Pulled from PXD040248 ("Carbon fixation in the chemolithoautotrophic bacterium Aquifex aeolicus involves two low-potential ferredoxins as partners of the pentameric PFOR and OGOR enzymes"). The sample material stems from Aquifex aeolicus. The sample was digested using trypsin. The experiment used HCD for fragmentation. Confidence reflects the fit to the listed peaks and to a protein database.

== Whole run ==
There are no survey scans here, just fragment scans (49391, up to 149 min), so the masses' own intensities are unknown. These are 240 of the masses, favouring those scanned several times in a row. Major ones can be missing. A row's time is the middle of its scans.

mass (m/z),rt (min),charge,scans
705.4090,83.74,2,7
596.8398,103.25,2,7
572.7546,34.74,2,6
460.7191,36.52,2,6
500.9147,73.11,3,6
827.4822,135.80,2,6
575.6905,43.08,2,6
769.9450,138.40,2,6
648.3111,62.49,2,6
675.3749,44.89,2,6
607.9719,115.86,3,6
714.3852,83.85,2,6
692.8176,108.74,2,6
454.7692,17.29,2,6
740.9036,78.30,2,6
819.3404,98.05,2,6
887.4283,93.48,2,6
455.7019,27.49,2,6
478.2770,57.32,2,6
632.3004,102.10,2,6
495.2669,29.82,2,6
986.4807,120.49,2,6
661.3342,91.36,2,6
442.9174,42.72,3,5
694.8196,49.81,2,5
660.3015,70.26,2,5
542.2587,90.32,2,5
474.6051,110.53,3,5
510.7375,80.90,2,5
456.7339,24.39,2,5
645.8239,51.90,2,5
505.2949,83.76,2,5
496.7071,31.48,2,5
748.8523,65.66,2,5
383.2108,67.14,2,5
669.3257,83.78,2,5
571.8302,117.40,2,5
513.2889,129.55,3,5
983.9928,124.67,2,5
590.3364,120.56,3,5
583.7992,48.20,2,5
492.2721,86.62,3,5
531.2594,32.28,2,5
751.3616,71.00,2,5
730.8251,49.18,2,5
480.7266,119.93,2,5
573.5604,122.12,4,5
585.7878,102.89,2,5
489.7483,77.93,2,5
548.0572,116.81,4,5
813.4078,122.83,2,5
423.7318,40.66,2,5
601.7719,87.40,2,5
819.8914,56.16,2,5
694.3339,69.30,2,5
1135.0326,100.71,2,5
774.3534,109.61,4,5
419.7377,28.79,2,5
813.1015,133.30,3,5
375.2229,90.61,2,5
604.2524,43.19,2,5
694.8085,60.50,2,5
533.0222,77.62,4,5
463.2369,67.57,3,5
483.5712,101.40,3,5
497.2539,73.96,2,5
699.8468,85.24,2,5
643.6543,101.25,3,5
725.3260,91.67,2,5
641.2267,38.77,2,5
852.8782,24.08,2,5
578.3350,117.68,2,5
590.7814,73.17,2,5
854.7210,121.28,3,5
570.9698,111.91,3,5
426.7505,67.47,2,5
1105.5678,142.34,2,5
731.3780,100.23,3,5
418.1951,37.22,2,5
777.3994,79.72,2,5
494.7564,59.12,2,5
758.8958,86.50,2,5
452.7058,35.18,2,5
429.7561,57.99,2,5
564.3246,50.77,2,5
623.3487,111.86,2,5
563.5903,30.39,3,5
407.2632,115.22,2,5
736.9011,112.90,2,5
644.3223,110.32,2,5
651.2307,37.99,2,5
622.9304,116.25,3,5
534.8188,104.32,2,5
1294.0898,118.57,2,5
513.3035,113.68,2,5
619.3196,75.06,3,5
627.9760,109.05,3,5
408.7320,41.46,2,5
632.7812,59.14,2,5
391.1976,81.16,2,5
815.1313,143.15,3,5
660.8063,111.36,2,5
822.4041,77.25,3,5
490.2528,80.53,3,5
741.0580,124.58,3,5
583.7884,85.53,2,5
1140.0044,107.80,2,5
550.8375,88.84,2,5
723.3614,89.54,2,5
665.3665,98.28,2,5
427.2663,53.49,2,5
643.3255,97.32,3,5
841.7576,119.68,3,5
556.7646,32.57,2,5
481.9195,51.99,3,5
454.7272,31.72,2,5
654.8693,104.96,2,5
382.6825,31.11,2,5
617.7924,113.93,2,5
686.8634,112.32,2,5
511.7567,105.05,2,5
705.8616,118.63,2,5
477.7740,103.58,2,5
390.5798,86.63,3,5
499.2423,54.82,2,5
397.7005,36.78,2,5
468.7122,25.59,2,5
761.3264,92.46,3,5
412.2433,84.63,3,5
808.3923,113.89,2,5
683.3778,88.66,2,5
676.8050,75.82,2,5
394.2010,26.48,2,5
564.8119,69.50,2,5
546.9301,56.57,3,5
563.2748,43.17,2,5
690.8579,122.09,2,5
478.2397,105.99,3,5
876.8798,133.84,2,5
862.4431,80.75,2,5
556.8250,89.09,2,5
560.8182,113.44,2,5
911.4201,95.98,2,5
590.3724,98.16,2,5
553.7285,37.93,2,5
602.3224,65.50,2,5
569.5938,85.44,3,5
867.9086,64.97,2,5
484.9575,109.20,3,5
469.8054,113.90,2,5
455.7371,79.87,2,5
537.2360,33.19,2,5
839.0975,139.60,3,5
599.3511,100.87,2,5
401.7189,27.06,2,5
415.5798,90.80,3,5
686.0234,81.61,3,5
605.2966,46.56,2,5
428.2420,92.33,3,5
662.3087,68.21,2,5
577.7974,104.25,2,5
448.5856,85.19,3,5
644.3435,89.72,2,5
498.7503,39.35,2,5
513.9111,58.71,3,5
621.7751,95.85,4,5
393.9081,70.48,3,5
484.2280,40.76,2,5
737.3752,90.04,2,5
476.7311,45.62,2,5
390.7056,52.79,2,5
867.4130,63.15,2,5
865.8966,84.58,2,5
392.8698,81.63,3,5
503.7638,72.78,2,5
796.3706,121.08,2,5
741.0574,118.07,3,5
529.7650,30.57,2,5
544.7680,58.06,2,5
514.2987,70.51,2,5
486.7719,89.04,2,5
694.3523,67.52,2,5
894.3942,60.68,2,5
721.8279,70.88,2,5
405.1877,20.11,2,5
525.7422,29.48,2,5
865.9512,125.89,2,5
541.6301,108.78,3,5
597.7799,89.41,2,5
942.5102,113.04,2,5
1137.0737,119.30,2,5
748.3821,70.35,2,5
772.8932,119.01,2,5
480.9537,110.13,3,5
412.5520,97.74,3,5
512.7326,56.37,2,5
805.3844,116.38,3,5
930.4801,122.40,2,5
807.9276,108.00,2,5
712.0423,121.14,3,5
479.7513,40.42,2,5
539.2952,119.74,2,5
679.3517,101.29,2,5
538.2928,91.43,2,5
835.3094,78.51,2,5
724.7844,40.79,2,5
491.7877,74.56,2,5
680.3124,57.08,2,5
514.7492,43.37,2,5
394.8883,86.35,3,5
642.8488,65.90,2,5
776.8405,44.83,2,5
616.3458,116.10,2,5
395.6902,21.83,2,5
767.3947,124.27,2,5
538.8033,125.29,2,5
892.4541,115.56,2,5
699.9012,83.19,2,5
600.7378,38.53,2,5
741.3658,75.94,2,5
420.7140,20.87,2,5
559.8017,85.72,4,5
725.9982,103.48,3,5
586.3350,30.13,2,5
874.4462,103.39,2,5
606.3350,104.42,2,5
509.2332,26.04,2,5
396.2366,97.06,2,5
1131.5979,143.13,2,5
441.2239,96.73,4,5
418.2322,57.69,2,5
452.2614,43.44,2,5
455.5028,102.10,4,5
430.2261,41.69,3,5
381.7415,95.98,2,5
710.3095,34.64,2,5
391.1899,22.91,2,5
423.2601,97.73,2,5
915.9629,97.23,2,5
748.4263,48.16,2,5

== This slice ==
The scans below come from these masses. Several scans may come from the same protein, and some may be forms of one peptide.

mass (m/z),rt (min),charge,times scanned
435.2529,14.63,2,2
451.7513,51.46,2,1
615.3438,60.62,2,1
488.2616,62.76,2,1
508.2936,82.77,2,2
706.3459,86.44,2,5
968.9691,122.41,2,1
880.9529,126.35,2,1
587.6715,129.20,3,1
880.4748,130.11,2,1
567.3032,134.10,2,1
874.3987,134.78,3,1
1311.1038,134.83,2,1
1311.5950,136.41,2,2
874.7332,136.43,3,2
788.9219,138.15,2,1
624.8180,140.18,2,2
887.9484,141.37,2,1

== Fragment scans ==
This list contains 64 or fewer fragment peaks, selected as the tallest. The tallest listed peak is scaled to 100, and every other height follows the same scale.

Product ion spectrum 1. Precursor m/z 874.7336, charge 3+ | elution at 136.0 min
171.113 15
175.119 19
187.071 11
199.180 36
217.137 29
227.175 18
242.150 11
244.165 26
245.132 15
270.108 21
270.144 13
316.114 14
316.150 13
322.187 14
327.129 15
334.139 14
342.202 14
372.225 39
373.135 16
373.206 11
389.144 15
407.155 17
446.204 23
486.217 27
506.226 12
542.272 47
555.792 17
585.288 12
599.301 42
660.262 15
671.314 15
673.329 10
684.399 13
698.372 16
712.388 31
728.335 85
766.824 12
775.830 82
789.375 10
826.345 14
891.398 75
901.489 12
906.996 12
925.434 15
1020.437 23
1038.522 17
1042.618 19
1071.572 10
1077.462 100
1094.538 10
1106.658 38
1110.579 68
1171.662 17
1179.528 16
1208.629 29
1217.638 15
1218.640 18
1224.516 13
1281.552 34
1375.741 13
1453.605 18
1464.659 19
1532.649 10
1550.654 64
Proposed sequence: LIDEAGIVC[+57.0215]TPGN[+0.9840]GFGEYGEGYFR
Confidence: 95%
Next best: none
Source protein: LL-diaminopimelate aminotransferase (dapL, O66630)
Identified fragments:
ion	m/z
int GI	171.113
y1	175.119
int GE	187.071
a2	199.180
b2	227.175
int AGI	242.150
int PGN[+0.9840]	270.108
int DEA	316.114
y2	322.187
int PGN[+0.9840]G	327.129
int FGE	334.139
b3	342.202
int DEAG	373.135
int GEYG	407.155
y7^2+	446.204
b6	599.301
y5	671.314
b7	712.388
y6	728.335
y14-H2O^2+	766.824
y14^2+	775.830
y7	891.398
y8	1020.437
y9	1077.462
y11	1281.552
y13	1453.605
y14-H2O	1532.649
y14	1550.654

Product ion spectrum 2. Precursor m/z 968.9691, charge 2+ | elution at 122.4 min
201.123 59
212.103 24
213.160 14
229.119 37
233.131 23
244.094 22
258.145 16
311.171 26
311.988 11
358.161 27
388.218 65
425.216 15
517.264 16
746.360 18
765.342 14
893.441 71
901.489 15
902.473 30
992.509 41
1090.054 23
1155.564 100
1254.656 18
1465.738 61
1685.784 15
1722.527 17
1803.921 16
Proposed sequence: DIENPNVYVFTQEPSGK
Confidence: 99%
Next best: none
Source protein: CRISPR-associated helicase Cas3 (aq_371, O66694)
Identified fragments:
ion	m/z
a2	201.123
int NP	212.103
b2	229.119
int EN	244.094
int PNV	311.171
b3	358.161
y4	388.218
int NPNV	425.216
y5	517.264
y7	746.360
b7-NH3	765.342
y8	893.441
y9	992.509
y10	1155.564
y11	1254.656
y13	1465.738
y16-H2O	1803.921

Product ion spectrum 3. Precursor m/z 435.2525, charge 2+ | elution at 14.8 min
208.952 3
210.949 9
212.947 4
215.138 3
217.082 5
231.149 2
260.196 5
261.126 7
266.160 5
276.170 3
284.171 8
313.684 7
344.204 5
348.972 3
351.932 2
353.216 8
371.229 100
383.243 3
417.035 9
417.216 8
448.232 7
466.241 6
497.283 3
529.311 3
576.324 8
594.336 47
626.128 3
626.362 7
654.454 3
Proposed sequence: FKPNVHK
Confidence: 98%
Next best: none
Source protein: Large ribosomal subunit protein bL28 (rpmB, O66492)
Identified fragments:
ion	m/z
y2-H2O	266.160
b2	276.170
y2	284.171
y3	383.243
int PNVH	448.232
y4	497.283
y5	594.336

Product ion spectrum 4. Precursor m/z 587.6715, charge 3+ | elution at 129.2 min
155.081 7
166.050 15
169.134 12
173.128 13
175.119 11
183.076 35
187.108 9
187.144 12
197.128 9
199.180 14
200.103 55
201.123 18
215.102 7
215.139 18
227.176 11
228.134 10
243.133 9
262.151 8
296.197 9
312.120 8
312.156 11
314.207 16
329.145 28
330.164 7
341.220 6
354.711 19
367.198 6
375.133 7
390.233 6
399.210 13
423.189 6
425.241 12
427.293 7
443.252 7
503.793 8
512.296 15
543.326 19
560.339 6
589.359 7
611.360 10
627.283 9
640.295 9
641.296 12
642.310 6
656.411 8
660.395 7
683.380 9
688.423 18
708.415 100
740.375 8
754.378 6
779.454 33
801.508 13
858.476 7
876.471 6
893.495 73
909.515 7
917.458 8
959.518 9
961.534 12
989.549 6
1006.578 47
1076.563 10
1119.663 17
Proposed sequence: AQELSLLLNAPVLHSR
Confidence: 99%
Next best: none
Source protein: CRISPR-associated helicase Cas3 (aq_371, O66694)
Identified fragments:
ion	m/z
int PV-CO	169.134
int LS-CO	173.128
y1	175.119
b2-NH3	183.076
int PV	197.128
int LL-CO	199.180
b2	200.103
int LS	201.123
int EL-CO	215.139
int LL	227.176
int LN	228.134
int EL	243.133
y2	262.151
int LSL-H2O	296.197
b3-NH3	312.120
int ELS-H2O	312.156
int LSL	314.207
b3	329.145
int ELS	330.164
int LLN	341.220
y6^2+	354.711
y7^2+	390.233
y3	399.210
int LSLL	427.293
int ELSL	443.252
y9^2+	503.793
y4	512.296
y10^2+	560.339
y5	611.360
y12^2+	660.395
y6	708.415
y7	779.454
y8-NH3	876.471
y8	893.495
y9-NH3	989.549
y9	1006.578
y10	1119.663

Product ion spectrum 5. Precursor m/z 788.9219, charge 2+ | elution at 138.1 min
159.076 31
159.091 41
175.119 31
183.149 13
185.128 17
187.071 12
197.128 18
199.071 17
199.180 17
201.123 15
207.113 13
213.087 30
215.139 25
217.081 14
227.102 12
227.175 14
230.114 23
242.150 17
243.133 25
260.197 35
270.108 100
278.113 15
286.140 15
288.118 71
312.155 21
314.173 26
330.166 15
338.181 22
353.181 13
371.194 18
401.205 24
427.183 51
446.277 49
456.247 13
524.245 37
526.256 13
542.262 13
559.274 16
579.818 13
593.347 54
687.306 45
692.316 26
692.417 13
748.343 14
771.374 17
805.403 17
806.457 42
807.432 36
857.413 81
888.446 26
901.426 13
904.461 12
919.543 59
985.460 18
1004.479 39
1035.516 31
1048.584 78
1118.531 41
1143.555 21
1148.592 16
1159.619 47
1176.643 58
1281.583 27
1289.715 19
Proposed sequence: ASELQELNVFWIK
Confidence: 99%
Next best: none
Source protein: CRISPR-associated helicase Cas3 (aq_371, O66694)
Identified fragments:
ion	m/z
b2	159.076
W immonium	159.091
int SE-H2O	199.071
int EL-CO	215.139
int SE	217.081
int LQ	242.150
int EL	243.133
y2	260.197
b3-H2O	270.108
b3	288.118
int SEL-H2O	312.155
int SEL	330.166
int ELQ-H2O	353.181
int ELQ	371.194
b4	401.205
y3	446.277
int ELNV	456.247
y9-H2O^2+	579.818
y4	593.347
y5	692.417
y6	806.457
y7	919.543
y8	1048.584
y9-NH3	1159.619
y9	1176.643
y10	1289.715

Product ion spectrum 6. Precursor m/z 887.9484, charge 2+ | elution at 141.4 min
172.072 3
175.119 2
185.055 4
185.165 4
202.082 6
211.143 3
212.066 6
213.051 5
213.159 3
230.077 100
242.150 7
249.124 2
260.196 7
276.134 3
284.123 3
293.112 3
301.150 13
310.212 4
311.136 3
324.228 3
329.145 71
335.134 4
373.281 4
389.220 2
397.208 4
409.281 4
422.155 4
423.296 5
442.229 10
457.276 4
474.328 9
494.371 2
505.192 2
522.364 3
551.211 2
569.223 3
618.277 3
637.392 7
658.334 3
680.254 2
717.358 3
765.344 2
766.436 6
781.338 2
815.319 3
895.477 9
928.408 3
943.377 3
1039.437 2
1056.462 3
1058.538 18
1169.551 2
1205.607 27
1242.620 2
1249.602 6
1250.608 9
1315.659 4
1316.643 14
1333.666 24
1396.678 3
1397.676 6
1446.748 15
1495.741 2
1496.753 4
Proposed sequence: DNVIQFYEEYTILK
Confidence: 99%
Next best: none
Source protein: NADH dehydrogenase I chain M (nuoM2, O67390)
Identified fragments:
ion	m/z
int VI-CO	185.165
a2	202.082
b2-H2O	212.066
b2-NH3	213.051
int VI	213.159
b2	230.077
int IQ	242.150
y2	260.196
int QF	276.134
int YE	293.112
a3	301.150
b3-H2O	311.136
b3	329.145
y3	373.281
int IQF	389.220
int YEE	422.155
b4	442.229
y4	474.328
int FYEE	569.223
y5	637.392
y10-H2O^2+	658.334
b6	717.358
y6	766.436
y7	895.477
y8	1058.538
y9	1205.607
y10-H2O	1315.659
y10-NH3	1316.643
y10	1333.666
y11	1446.748
Another precursor seems to contribute: GNYAFGIAEQIVFPEIDYDKVDR (3+, m/z 887.11): b2 172.072, y1 175.119, b3 335.134, y10 1249.602, y11 1396.678, y12 1495.741

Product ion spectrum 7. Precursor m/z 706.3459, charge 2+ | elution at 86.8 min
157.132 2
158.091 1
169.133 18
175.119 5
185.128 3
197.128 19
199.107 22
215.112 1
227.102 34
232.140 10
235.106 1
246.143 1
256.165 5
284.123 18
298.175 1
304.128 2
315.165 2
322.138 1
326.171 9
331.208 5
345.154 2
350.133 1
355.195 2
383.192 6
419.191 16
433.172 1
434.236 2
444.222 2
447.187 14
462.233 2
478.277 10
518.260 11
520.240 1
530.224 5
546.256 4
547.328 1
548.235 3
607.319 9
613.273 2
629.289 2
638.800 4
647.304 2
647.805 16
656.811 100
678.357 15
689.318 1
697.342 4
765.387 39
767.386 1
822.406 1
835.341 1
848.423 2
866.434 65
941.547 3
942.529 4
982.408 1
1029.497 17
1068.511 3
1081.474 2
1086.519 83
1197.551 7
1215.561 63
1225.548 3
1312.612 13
Proposed sequence: VPEGYTSAEFVGR
Confidence: 99%
Next best: none
Source protein: LL-diaminopimelate aminotransferase (dapL, O66630)
Identified fragments:
ion	m/z
y1-NH3	158.091
a2	169.133
y1	175.119
b2	197.128
int PE-CO	199.107
y2-NH3	215.112
int PE	227.102
y2	232.140
int PEG	284.123
a3	298.175
int GYT-H2O	304.128
int GYT	322.138
b3	326.171
y3	331.208
int EGY	350.133
a4	355.195
b4	383.192
int PEGY	447.187
y4	478.277
a5	518.260
b5	546.256
int PEGYT	548.235
y5	607.319
b6-H2O	629.289
b6	647.304
y12-H2O^2+	647.805
y12^2+	656.811
y6	678.357
precursor-H2O^2+	697.342
y7	765.387
y8-H2O	848.423
y8	866.434
y9	1029.497
y10-H2O	1068.511
b10	1081.474
y10	1086.519
y11-H2O	1197.551
y11	1215.561
y12	1312.612

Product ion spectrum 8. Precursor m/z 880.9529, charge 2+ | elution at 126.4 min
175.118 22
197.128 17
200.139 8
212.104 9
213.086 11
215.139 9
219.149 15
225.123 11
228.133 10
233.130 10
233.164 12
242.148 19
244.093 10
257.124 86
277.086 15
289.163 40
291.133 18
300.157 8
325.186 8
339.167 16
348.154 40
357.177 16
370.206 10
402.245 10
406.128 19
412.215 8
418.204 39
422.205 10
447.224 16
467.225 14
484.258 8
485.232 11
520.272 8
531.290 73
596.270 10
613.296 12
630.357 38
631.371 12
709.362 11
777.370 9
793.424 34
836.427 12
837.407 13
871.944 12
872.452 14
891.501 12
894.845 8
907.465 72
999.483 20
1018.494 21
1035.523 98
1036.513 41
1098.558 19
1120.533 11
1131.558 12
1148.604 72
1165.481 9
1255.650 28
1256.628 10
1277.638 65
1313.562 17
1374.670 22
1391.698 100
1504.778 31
Proposed sequence: GAQLNELQNYVLENR
Confidence: 99%
Next best: none
Source protein: CRISPR-associated helicase Cas3 (aq_371, O66694)
Identified fragments:
ion	m/z
y1	175.118
int LN-CO	200.139
int LN	228.133
int QL	242.148
int NE	244.093
b3	257.124
y2	289.163
int LNE-H2O	339.167
int LNE	357.177
b4	370.206
y3	418.204
b5-NH3	467.225
b5	484.258
y4	531.290
b6-NH3	596.270
b6	613.296
y5	630.357
b7-NH3	709.362
y6	793.424
b8-H2O	836.427
b8-NH3	837.407
precursor-H2O^2+	871.944
precursor-H2O^2+ M+1	872.452
y7	907.465
y8-NH3	1018.494
y8	1035.523
b10	1131.558
y9	1148.604
y10	1277.638
y11-NH3	1374.670
y11	1391.698
y12	1504.778

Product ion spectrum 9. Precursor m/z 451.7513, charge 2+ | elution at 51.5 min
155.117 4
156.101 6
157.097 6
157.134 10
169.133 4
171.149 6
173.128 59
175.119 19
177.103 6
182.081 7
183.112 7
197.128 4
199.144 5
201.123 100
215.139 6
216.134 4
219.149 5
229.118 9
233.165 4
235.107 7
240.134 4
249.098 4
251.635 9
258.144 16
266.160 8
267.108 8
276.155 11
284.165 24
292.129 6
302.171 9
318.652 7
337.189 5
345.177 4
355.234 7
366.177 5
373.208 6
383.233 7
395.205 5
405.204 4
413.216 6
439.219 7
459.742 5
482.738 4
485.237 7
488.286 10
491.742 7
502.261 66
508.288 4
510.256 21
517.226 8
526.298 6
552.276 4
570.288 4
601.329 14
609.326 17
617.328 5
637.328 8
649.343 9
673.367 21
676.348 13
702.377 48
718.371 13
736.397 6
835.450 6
Proposed sequence: SLTVPTER
Confidence: 99%
Next best: none
Source protein: LL-diaminopimelate aminotransferase (dapL, O66630)
Identified fragments:
ion	m/z
int VP-CO	169.133
a2	173.128
y1	175.119
b2-H2O	183.112
int VP	197.128
b2	201.123
int LT	215.139
y4^2+	251.635
b3	302.171
y4-NH3	485.237
y4	502.261
y5	601.329
y6	702.377

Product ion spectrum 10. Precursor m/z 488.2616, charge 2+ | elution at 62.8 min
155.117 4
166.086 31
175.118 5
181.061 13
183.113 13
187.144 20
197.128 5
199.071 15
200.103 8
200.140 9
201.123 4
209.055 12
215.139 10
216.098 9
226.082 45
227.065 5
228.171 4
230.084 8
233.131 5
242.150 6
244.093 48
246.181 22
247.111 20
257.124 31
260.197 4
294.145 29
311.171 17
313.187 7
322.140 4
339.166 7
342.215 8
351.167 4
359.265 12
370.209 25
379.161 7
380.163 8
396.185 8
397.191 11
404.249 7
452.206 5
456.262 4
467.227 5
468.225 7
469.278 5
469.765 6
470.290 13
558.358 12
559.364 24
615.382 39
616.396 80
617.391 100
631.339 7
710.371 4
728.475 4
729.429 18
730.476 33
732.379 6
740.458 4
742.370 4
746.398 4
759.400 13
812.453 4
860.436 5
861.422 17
Proposed sequence: VM[+15.9949]LPDGTVK
Confidence: 90%
Next best: none
Source protein: Large ribosomal subunit protein bL28 (rpmB, O66492)
Identified fragments:
ion	m/z
b2-CH4SO	183.113
y2-H2O	228.171
y2	246.181
b2	247.111
y4	404.249
precursor-CH4SO^2+	456.262
y8-CH4SO	812.453

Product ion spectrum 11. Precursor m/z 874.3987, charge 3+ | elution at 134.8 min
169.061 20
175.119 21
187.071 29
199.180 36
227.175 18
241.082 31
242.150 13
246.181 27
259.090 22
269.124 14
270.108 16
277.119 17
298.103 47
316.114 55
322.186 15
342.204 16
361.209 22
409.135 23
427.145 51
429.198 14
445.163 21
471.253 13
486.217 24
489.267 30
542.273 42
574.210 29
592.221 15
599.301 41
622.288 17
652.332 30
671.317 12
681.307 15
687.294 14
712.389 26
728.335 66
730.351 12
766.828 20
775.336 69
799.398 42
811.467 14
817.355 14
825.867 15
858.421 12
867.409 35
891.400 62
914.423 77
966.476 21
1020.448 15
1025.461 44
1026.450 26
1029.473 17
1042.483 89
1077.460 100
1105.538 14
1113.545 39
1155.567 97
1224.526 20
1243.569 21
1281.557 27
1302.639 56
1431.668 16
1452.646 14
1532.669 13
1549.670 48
Relative to scan 1, the neutral mass is about 1.00 Da lighter. Recurring here: scan 1's y1, y2, y5, y6, y7, y8, y9 and y11. Moved by the same mass, divided by the ion's charge: scan 1's y14 to 1549.670, y14^2+ to 775.336.
Proposed sequence: LIDEAGIVC[+57.0215]TPGNGFGEYGEGYFR
Confidence: 90%
Next best: none
Source protein: LL-diaminopimelate aminotransferase (dapL, O66630)
Identified fragments:
ion	m/z
y1	175.119
a2	199.180
b2	227.175
int AGI	242.150
int PGN	269.124
int DEA-H2O	298.103
int DEA	316.114
y2	322.186
b3	342.204
int IDEA	429.198
b4	471.253
b5	542.273
b6	599.301
y5	671.317
b7	712.389
y6	728.335
y14-NH3^2+	766.828
y14^2+	775.336
b8	811.467
y15-NH3^2+	817.355
y15^2+	825.867
y7	891.400
y8	1020.448
y9	1077.460
y10	1224.526
y11	1281.557
y13	1452.646
y14-NH3	1532.669
y14	1549.670

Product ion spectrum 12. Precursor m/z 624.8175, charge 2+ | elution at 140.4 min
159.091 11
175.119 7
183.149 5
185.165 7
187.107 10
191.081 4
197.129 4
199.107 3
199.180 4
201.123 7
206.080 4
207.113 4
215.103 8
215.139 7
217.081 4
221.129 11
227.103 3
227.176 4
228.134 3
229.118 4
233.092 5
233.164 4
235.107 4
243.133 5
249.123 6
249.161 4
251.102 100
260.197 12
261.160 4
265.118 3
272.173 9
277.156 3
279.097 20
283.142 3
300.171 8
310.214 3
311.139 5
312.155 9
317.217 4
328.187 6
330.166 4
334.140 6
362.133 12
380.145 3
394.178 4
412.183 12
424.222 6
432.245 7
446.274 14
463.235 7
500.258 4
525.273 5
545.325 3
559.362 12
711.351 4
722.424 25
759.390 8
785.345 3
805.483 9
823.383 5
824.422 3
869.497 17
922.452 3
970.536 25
Proposed sequence: DYTFYLWIK
Confidence: 99%
Next best: none
Source protein: LL-diaminopimelate aminotransferase (dapL, O66630)
Identified fragments:
ion	m/z
W immonium	159.091
int TF-CO	221.129
int TF	249.123
int YL-CO	249.161
a2	251.102
y2	260.197
int YT	265.118
int LW-CO	272.173
int YL	277.156
b2	279.097
int FY-CO	283.142
int LW	300.171
int FY	311.139
b3-H2O	362.133
b3	380.145
int FYL	424.222
y3	446.274
int YLW	463.235
int TFYL	525.273
y4	559.362
y5	722.424
b6-H2O	785.345
y6	869.497
y7	970.536

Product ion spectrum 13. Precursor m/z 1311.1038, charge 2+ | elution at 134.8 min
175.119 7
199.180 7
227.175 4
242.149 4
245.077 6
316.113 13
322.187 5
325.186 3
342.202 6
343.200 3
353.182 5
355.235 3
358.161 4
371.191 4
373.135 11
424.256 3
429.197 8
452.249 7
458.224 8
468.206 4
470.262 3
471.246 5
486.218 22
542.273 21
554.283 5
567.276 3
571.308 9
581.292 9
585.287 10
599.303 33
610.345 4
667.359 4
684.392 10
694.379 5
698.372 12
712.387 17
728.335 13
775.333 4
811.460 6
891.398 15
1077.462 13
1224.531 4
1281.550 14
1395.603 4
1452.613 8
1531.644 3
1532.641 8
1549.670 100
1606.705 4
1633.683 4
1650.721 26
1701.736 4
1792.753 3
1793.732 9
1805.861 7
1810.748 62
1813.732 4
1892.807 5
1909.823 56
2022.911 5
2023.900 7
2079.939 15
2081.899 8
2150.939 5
Same neutral mass as scan 11, in a different charge state and at about the same time. The peaks in common include that scan's y2, y6, y7, y9, y10, y11, y14 and y14^2+.
Proposed sequence: LIDEAGIVC[+57.0215]TPGNGFGEYGEGYFR
Confidence: 99%
Next best: none
Source protein: LL-diaminopimelate aminotransferase (dapL, O66630)
Identified fragments:
ion	m/z
y1	175.119
a2	199.180
b2	227.175
int AGI	242.149
int DE	245.077
int DEA	316.113
y2	322.187
b3	342.202
int IDE	358.161
int EAGI	371.191
int DEAG	373.135
int IDEA	429.197
b4	471.246
a6	571.308
b6-H2O	581.292
b6	599.303
a7	684.392
b7-H2O	694.379
b7	712.387
y6	728.335
y14^2+	775.333
b8	811.460
y7	891.398
y9	1077.462
y10	1224.531
y11	1281.550
y12	1395.603
y13	1452.613
y14-H2O	1531.644
y14-NH3	1532.641
y14	1549.670
y15-NH3	1633.683
y15	1650.721
y16-H2O	1792.753
y16-NH3	1793.732
y16	1810.748
y17-NH3	1892.807
y17	1909.823
y18	2022.911
y18 M+1	2023.900
b20	2079.939
y20	2150.939

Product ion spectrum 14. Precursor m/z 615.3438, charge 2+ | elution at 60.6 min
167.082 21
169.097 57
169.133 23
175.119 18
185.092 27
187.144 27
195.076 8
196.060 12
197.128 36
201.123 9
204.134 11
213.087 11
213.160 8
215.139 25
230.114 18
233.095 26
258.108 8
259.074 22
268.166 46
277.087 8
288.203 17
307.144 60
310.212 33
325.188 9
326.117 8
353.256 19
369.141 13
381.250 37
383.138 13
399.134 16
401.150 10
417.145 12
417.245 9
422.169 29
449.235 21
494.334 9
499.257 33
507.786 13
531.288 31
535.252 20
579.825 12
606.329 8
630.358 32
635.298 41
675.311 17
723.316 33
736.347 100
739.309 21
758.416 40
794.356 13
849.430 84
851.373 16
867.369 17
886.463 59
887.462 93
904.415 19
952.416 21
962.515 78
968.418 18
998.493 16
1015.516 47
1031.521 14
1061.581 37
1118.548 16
Proposed sequence: APVLITGESGTGK
Confidence: 90%
Next best: none
Source protein: Transcriptional regulator (NtrC family) (ntrC4, O66551)
Identified fragments:
ion	m/z
b2	169.097
y2	204.134
b3	268.166
int PVL	310.212
a4	353.256
b4	381.250
y5	449.235
b5	494.334
y12^2+	579.825
precursor-H2O^2+	606.329
y7	635.298
y8	736.347
y9	849.430
y10	962.515
y11	1061.581
Another precursor seems to contribute: EM[+15.9949]TGAGMLDC[+57.0215]K (2+, m/z 614.75): b2 277.087, y2 307.144, y3 422.169, y4 535.252, y6 723.316, y7 794.356, y8 851.373, y9 952.416

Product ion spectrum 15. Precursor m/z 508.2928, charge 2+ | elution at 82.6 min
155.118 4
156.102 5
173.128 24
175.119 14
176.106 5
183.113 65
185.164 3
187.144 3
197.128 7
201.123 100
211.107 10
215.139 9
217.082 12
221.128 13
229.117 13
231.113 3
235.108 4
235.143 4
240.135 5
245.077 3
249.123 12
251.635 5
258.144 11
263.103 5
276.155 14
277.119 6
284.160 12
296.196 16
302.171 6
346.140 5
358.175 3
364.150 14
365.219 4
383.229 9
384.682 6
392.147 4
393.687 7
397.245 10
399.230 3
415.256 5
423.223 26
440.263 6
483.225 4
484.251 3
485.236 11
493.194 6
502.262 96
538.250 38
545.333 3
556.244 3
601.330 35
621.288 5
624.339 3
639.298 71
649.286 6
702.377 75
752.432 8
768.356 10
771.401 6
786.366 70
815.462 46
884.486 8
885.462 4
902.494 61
Compared with scan 9, the neutral mass is about 113.08 Da heavier. Recurring here: scan 9's y1, y4, y4^2+, y5 and y6. Moved by the same mass: that scan's b3 to 415.256 (b4 here).
Proposed sequence: ISLTVPTER
Confidence: 99%
Next best: none
Source protein: LL-diaminopimelate aminotransferase (dapL, O66630)
Identified fragments:
ion	m/z
a2	173.128
y1	175.119
b2-H2O	183.113
int LT-CO	187.144
int VP	197.128
b2	201.123
int LT	215.139
y4^2+	251.635
int SLT-H2O	284.160
b3-H2O	296.196
int SLT	302.171
b4-H2O	397.245
y7-H2O^2+	399.230
b4	415.256
y4-H2O	484.251
y4-NH3	485.236
y4	502.262
y5	601.330
y6	702.377
y7	815.462
y8-H2O	884.486
y8-NH3	885.462
y8	902.494

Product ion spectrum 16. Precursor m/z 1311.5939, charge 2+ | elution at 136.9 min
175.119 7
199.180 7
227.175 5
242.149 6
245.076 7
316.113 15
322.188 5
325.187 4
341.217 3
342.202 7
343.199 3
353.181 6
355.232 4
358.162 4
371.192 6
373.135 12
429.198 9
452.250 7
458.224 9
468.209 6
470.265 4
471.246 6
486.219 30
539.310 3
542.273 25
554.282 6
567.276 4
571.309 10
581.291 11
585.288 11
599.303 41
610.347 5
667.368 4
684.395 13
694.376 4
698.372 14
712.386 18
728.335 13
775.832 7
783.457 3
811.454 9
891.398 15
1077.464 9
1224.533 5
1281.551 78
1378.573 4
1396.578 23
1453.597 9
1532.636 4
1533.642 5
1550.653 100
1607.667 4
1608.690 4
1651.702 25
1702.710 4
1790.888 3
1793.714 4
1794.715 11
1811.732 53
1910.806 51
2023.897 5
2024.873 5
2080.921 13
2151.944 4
The same neutral mass as scan 1, in a different charge state. Shared peaks include that scan's y2, y6, y7, y9, y11, y13, y14 and y14^2+.
Proposed sequence: LIDEAGIVC[+57.0215]TPGN[+0.9840]GFGEYGEGYFR
Confidence: 99%
Next best: none
Source protein: LL-diaminopimelate aminotransferase (dapL, O66630)
Identified fragments:
ion	m/z
y1	175.119
a2	199.180
b2	227.175
int AGI	242.149
int DE	245.076
int DEA	316.113
y2	322.188
int AGIV	341.217
b3	342.202
int IDE	358.162
int EAGI	371.192
int DEAG	373.135
int IDEA	429.198
b4	471.246
a6	571.309
b6-H2O	581.291
b6	599.303
a7	684.395
b7-H2O	694.376
b7	712.386
y6	728.335
y14^2+	775.832
a8	783.457
b8	811.454
y7	891.398
y9	1077.464
y10	1224.533
y11	1281.551
y12-H2O	1378.573
y12	1396.578
y13	1453.597
y14-H2O	1532.636
y14-H2O M+1	1533.642
y14	1550.653
y15	1651.702
y16-H2O	1793.714
y16-NH3	1794.715
y16	1811.732
y17	1910.806
y18	2023.897
b20	2080.921
y20	2151.944

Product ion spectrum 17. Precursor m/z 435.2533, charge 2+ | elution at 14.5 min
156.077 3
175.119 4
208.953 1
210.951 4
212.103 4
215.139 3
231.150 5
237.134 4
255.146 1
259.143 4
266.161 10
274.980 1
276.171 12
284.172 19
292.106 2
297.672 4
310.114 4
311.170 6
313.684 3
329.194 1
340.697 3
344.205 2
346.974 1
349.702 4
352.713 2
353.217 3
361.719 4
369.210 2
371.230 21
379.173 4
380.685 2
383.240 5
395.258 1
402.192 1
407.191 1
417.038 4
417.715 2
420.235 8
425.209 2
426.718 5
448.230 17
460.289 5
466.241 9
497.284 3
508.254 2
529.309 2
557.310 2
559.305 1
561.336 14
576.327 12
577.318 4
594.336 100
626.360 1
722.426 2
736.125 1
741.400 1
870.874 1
Same precursor as scan 3 and at about the same time. The peaks in common include scan 3's b2, y2, y3, y4 and y5.
Proposed sequence: FKPNVHK
Confidence: 99%
Next best: none
Source protein: Large ribosomal subunit protein bL28 (rpmB, O66492)
Identified fragments:
ion	m/z
int PN	212.103
int VH	237.134
b2-NH3	259.143
y2-H2O	266.161
b2	276.171
y2	284.172
y5^2+	297.672
int PNV	311.170
y6^2+	361.719
y3	383.240
int PNVH	448.230
y4	497.284
y5	594.336
y6	722.426

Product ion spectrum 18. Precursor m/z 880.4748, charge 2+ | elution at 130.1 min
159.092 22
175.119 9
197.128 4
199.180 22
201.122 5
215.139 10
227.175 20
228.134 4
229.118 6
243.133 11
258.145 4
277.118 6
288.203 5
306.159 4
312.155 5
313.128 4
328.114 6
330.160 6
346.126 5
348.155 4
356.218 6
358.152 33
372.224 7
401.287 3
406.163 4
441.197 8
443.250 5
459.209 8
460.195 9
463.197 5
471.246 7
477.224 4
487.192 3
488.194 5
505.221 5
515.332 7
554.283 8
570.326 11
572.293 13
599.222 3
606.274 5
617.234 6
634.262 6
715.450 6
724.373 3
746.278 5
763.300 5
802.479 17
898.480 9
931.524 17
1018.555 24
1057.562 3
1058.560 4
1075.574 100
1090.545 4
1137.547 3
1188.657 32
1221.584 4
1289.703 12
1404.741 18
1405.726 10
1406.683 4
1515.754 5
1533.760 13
Proposed sequence: LLEDTLGSESSINLIR
Confidence: 99%
Next best: none
Source protein: CRISPR-associated helicase Cas3 (aq_371, O66694)
Identified fragments:
ion	m/z
y1	175.119
int TL-H2O	197.128
a2	199.180
int SI	201.122
int TL	215.139
b2	227.175
int IN	228.134
int LE	243.133
int LGS	258.145
y2	288.203
int EDT-H2O	328.114
int EDT	346.126
b3	356.218
y3	401.287
a4	443.250
int LEDT	459.209
b4	471.246
y4	515.332
b5-H2O	554.283
b5	572.293
y6	715.450
y7	802.479
y8	931.524
y9	1018.555
y10-H2O	1057.562
y10-NH3	1058.560
y10	1075.574
y11	1188.657
y12	1289.703
y13	1404.741
y14-H2O	1515.754
y14	1533.760

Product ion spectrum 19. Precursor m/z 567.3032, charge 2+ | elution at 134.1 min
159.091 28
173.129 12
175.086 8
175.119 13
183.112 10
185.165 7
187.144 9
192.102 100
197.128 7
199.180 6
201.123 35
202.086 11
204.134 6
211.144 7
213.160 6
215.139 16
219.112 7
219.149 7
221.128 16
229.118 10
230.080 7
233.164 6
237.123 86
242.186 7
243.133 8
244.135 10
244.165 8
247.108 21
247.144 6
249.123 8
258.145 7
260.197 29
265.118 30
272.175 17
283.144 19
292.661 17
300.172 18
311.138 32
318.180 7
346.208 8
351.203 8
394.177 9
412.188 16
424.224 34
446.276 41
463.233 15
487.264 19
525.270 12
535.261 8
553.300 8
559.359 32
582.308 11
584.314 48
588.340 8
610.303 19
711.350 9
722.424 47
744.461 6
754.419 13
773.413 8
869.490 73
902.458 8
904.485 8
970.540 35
Relative to scan 12, this peptide measures about 115.03 Da lighter. Recurring here: that scan's y2, y3, y4, y5, y6 and y7. Moved by the same mass: scan 12's b3 to 265.118 (b2 here).
Proposed sequence: YTFYLWIK
Confidence: 99%
Next best: none
Source protein: LL-diaminopimelate aminotransferase (dapL, O66630)
Identified fragments:
ion	m/z
W immonium	159.091
a2	237.123
y2-H2O	242.186
b2-H2O	247.108
y2	260.197
b2	265.118
b3-H2O	394.177
b3	412.188
int FYL	424.224
y3	446.276
int YLW	463.233
int TFYL	525.270
y4	559.359
int FYLW	610.303
y5	722.424
y6	869.490
y7	970.540

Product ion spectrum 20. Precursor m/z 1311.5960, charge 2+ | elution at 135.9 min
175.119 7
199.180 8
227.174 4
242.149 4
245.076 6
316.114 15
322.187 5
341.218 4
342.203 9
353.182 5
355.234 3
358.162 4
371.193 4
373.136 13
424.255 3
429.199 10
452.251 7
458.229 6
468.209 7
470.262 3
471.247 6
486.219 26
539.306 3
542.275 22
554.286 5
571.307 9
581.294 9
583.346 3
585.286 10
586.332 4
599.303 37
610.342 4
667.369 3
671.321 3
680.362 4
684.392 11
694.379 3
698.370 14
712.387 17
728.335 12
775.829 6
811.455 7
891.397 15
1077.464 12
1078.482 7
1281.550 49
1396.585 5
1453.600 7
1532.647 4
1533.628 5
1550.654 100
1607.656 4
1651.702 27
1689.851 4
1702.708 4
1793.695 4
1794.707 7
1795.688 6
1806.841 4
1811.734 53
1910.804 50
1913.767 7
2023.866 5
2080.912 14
The same neutral mass as scan 1, at another charge and at about the same time. Shared peaks include that scan's y5, y6, y7, y9, y11, y13, y14 and y14^2+.
Proposed sequence: LIDEAGIVC[+57.0215]TPGN[+0.9840]GFGEYGEGYFR
Confidence: 99%
Next best: none
Source protein: LL-diaminopimelate aminotransferase (dapL, O66630)
Identified fragments:
ion	m/z
y1	175.119
a2	199.180
b2	227.174
int AGI	242.149
int DE	245.076
int DEA	316.114
y2	322.187
int AGIV	341.218
b3	342.203
int IDE	358.162
int EAGI	371.193
int DEAG	373.136
int IDEA	429.199
b4	471.247
b5	542.275
a6	571.307
b6-H2O	581.294
b6	599.303
y5	671.321
a7	684.392
b7-H2O	694.379
b7	712.387
y6	728.335
y14^2+	775.829
b8	811.455
y7	891.397
y9	1077.464
y11	1281.550
y12	1396.585
y13	1453.600
y14-H2O	1532.647
y14-NH3	1533.628
y14	1550.654
y15	1651.702
y16-NH3	1794.707
y16	1811.734
y17	1910.804
y18	2023.866
b20	2080.912

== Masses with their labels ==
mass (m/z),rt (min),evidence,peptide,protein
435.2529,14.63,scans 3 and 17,FKPNVHK,rpmB
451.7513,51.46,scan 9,SLTVPTER,dapL
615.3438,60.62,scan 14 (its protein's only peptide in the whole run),APVLITGESGTGK,ntrC4 (rests on one peptide)
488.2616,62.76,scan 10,VM[+15.9949]LPDGTVK,rpmB
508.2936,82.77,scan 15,ISLTVPTER,dapL
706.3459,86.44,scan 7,VPEGYTSAEFVGR,dapL
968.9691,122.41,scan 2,DIENPNVYVFTQEPSGK,CRISPR-associated helicase Cas3 (O66694)
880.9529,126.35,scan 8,GAQLNELQNYVLENR,CRISPR-associated helicase Cas3 (O66694)
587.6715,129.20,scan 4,AQELSLLLNAPVLHSR,CRISPR-associated helicase Cas3 (O66694)
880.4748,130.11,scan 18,LLEDTLGSESSINLIR,CRISPR-associated helicase Cas3 (O66694)
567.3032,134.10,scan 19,YTFYLWIK,dapL
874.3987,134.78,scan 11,LIDEAGIVC[+57.0215]TPGNGFGEYGEGYFR,dapL
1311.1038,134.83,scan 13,LIDEAGIVC[+57.0215]TPGNGFGEYGEGYFR,dapL
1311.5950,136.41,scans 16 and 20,LIDEAGIVC[+57.0215]TPGN[+0.9840]GFGEYGEGYFR,dapL
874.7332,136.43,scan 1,LIDEAGIVC[+57.0215]TPGN[+0.9840]GFGEYGEGYFR,dapL
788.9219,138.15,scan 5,ASELQELNVFWIK,CRISPR-associated helicase Cas3 (O66694)
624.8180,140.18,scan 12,DYTFYLWIK,dapL
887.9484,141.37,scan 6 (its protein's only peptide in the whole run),DNVIQFYEEYTILK,nuoM2 (rests on one peptide)

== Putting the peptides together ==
- Scans 1, 7, 9, 11, 12, 13, 15, 16, 19 and 20: 6 peptides of LL-diaminopimelate aminotransferase (dapL, O66630). These scans cover residues 320-374 of its 387 residues.
- Scans 2, 4, 5, 8 and 18: 5 peptides of CRISPR-associated helicase Cas3 (aq_371, O66694). These scans cover residues 222-236, 424-439, 457-472, 538-554 and 691-703 of its 729 residues.
- Scans 3, 10 and 17: 2 peptides of Large ribosomal subunit protein bL28 (rpmB, O66492). These scans cover residues 28-34 and 37-45 of its 69 residues.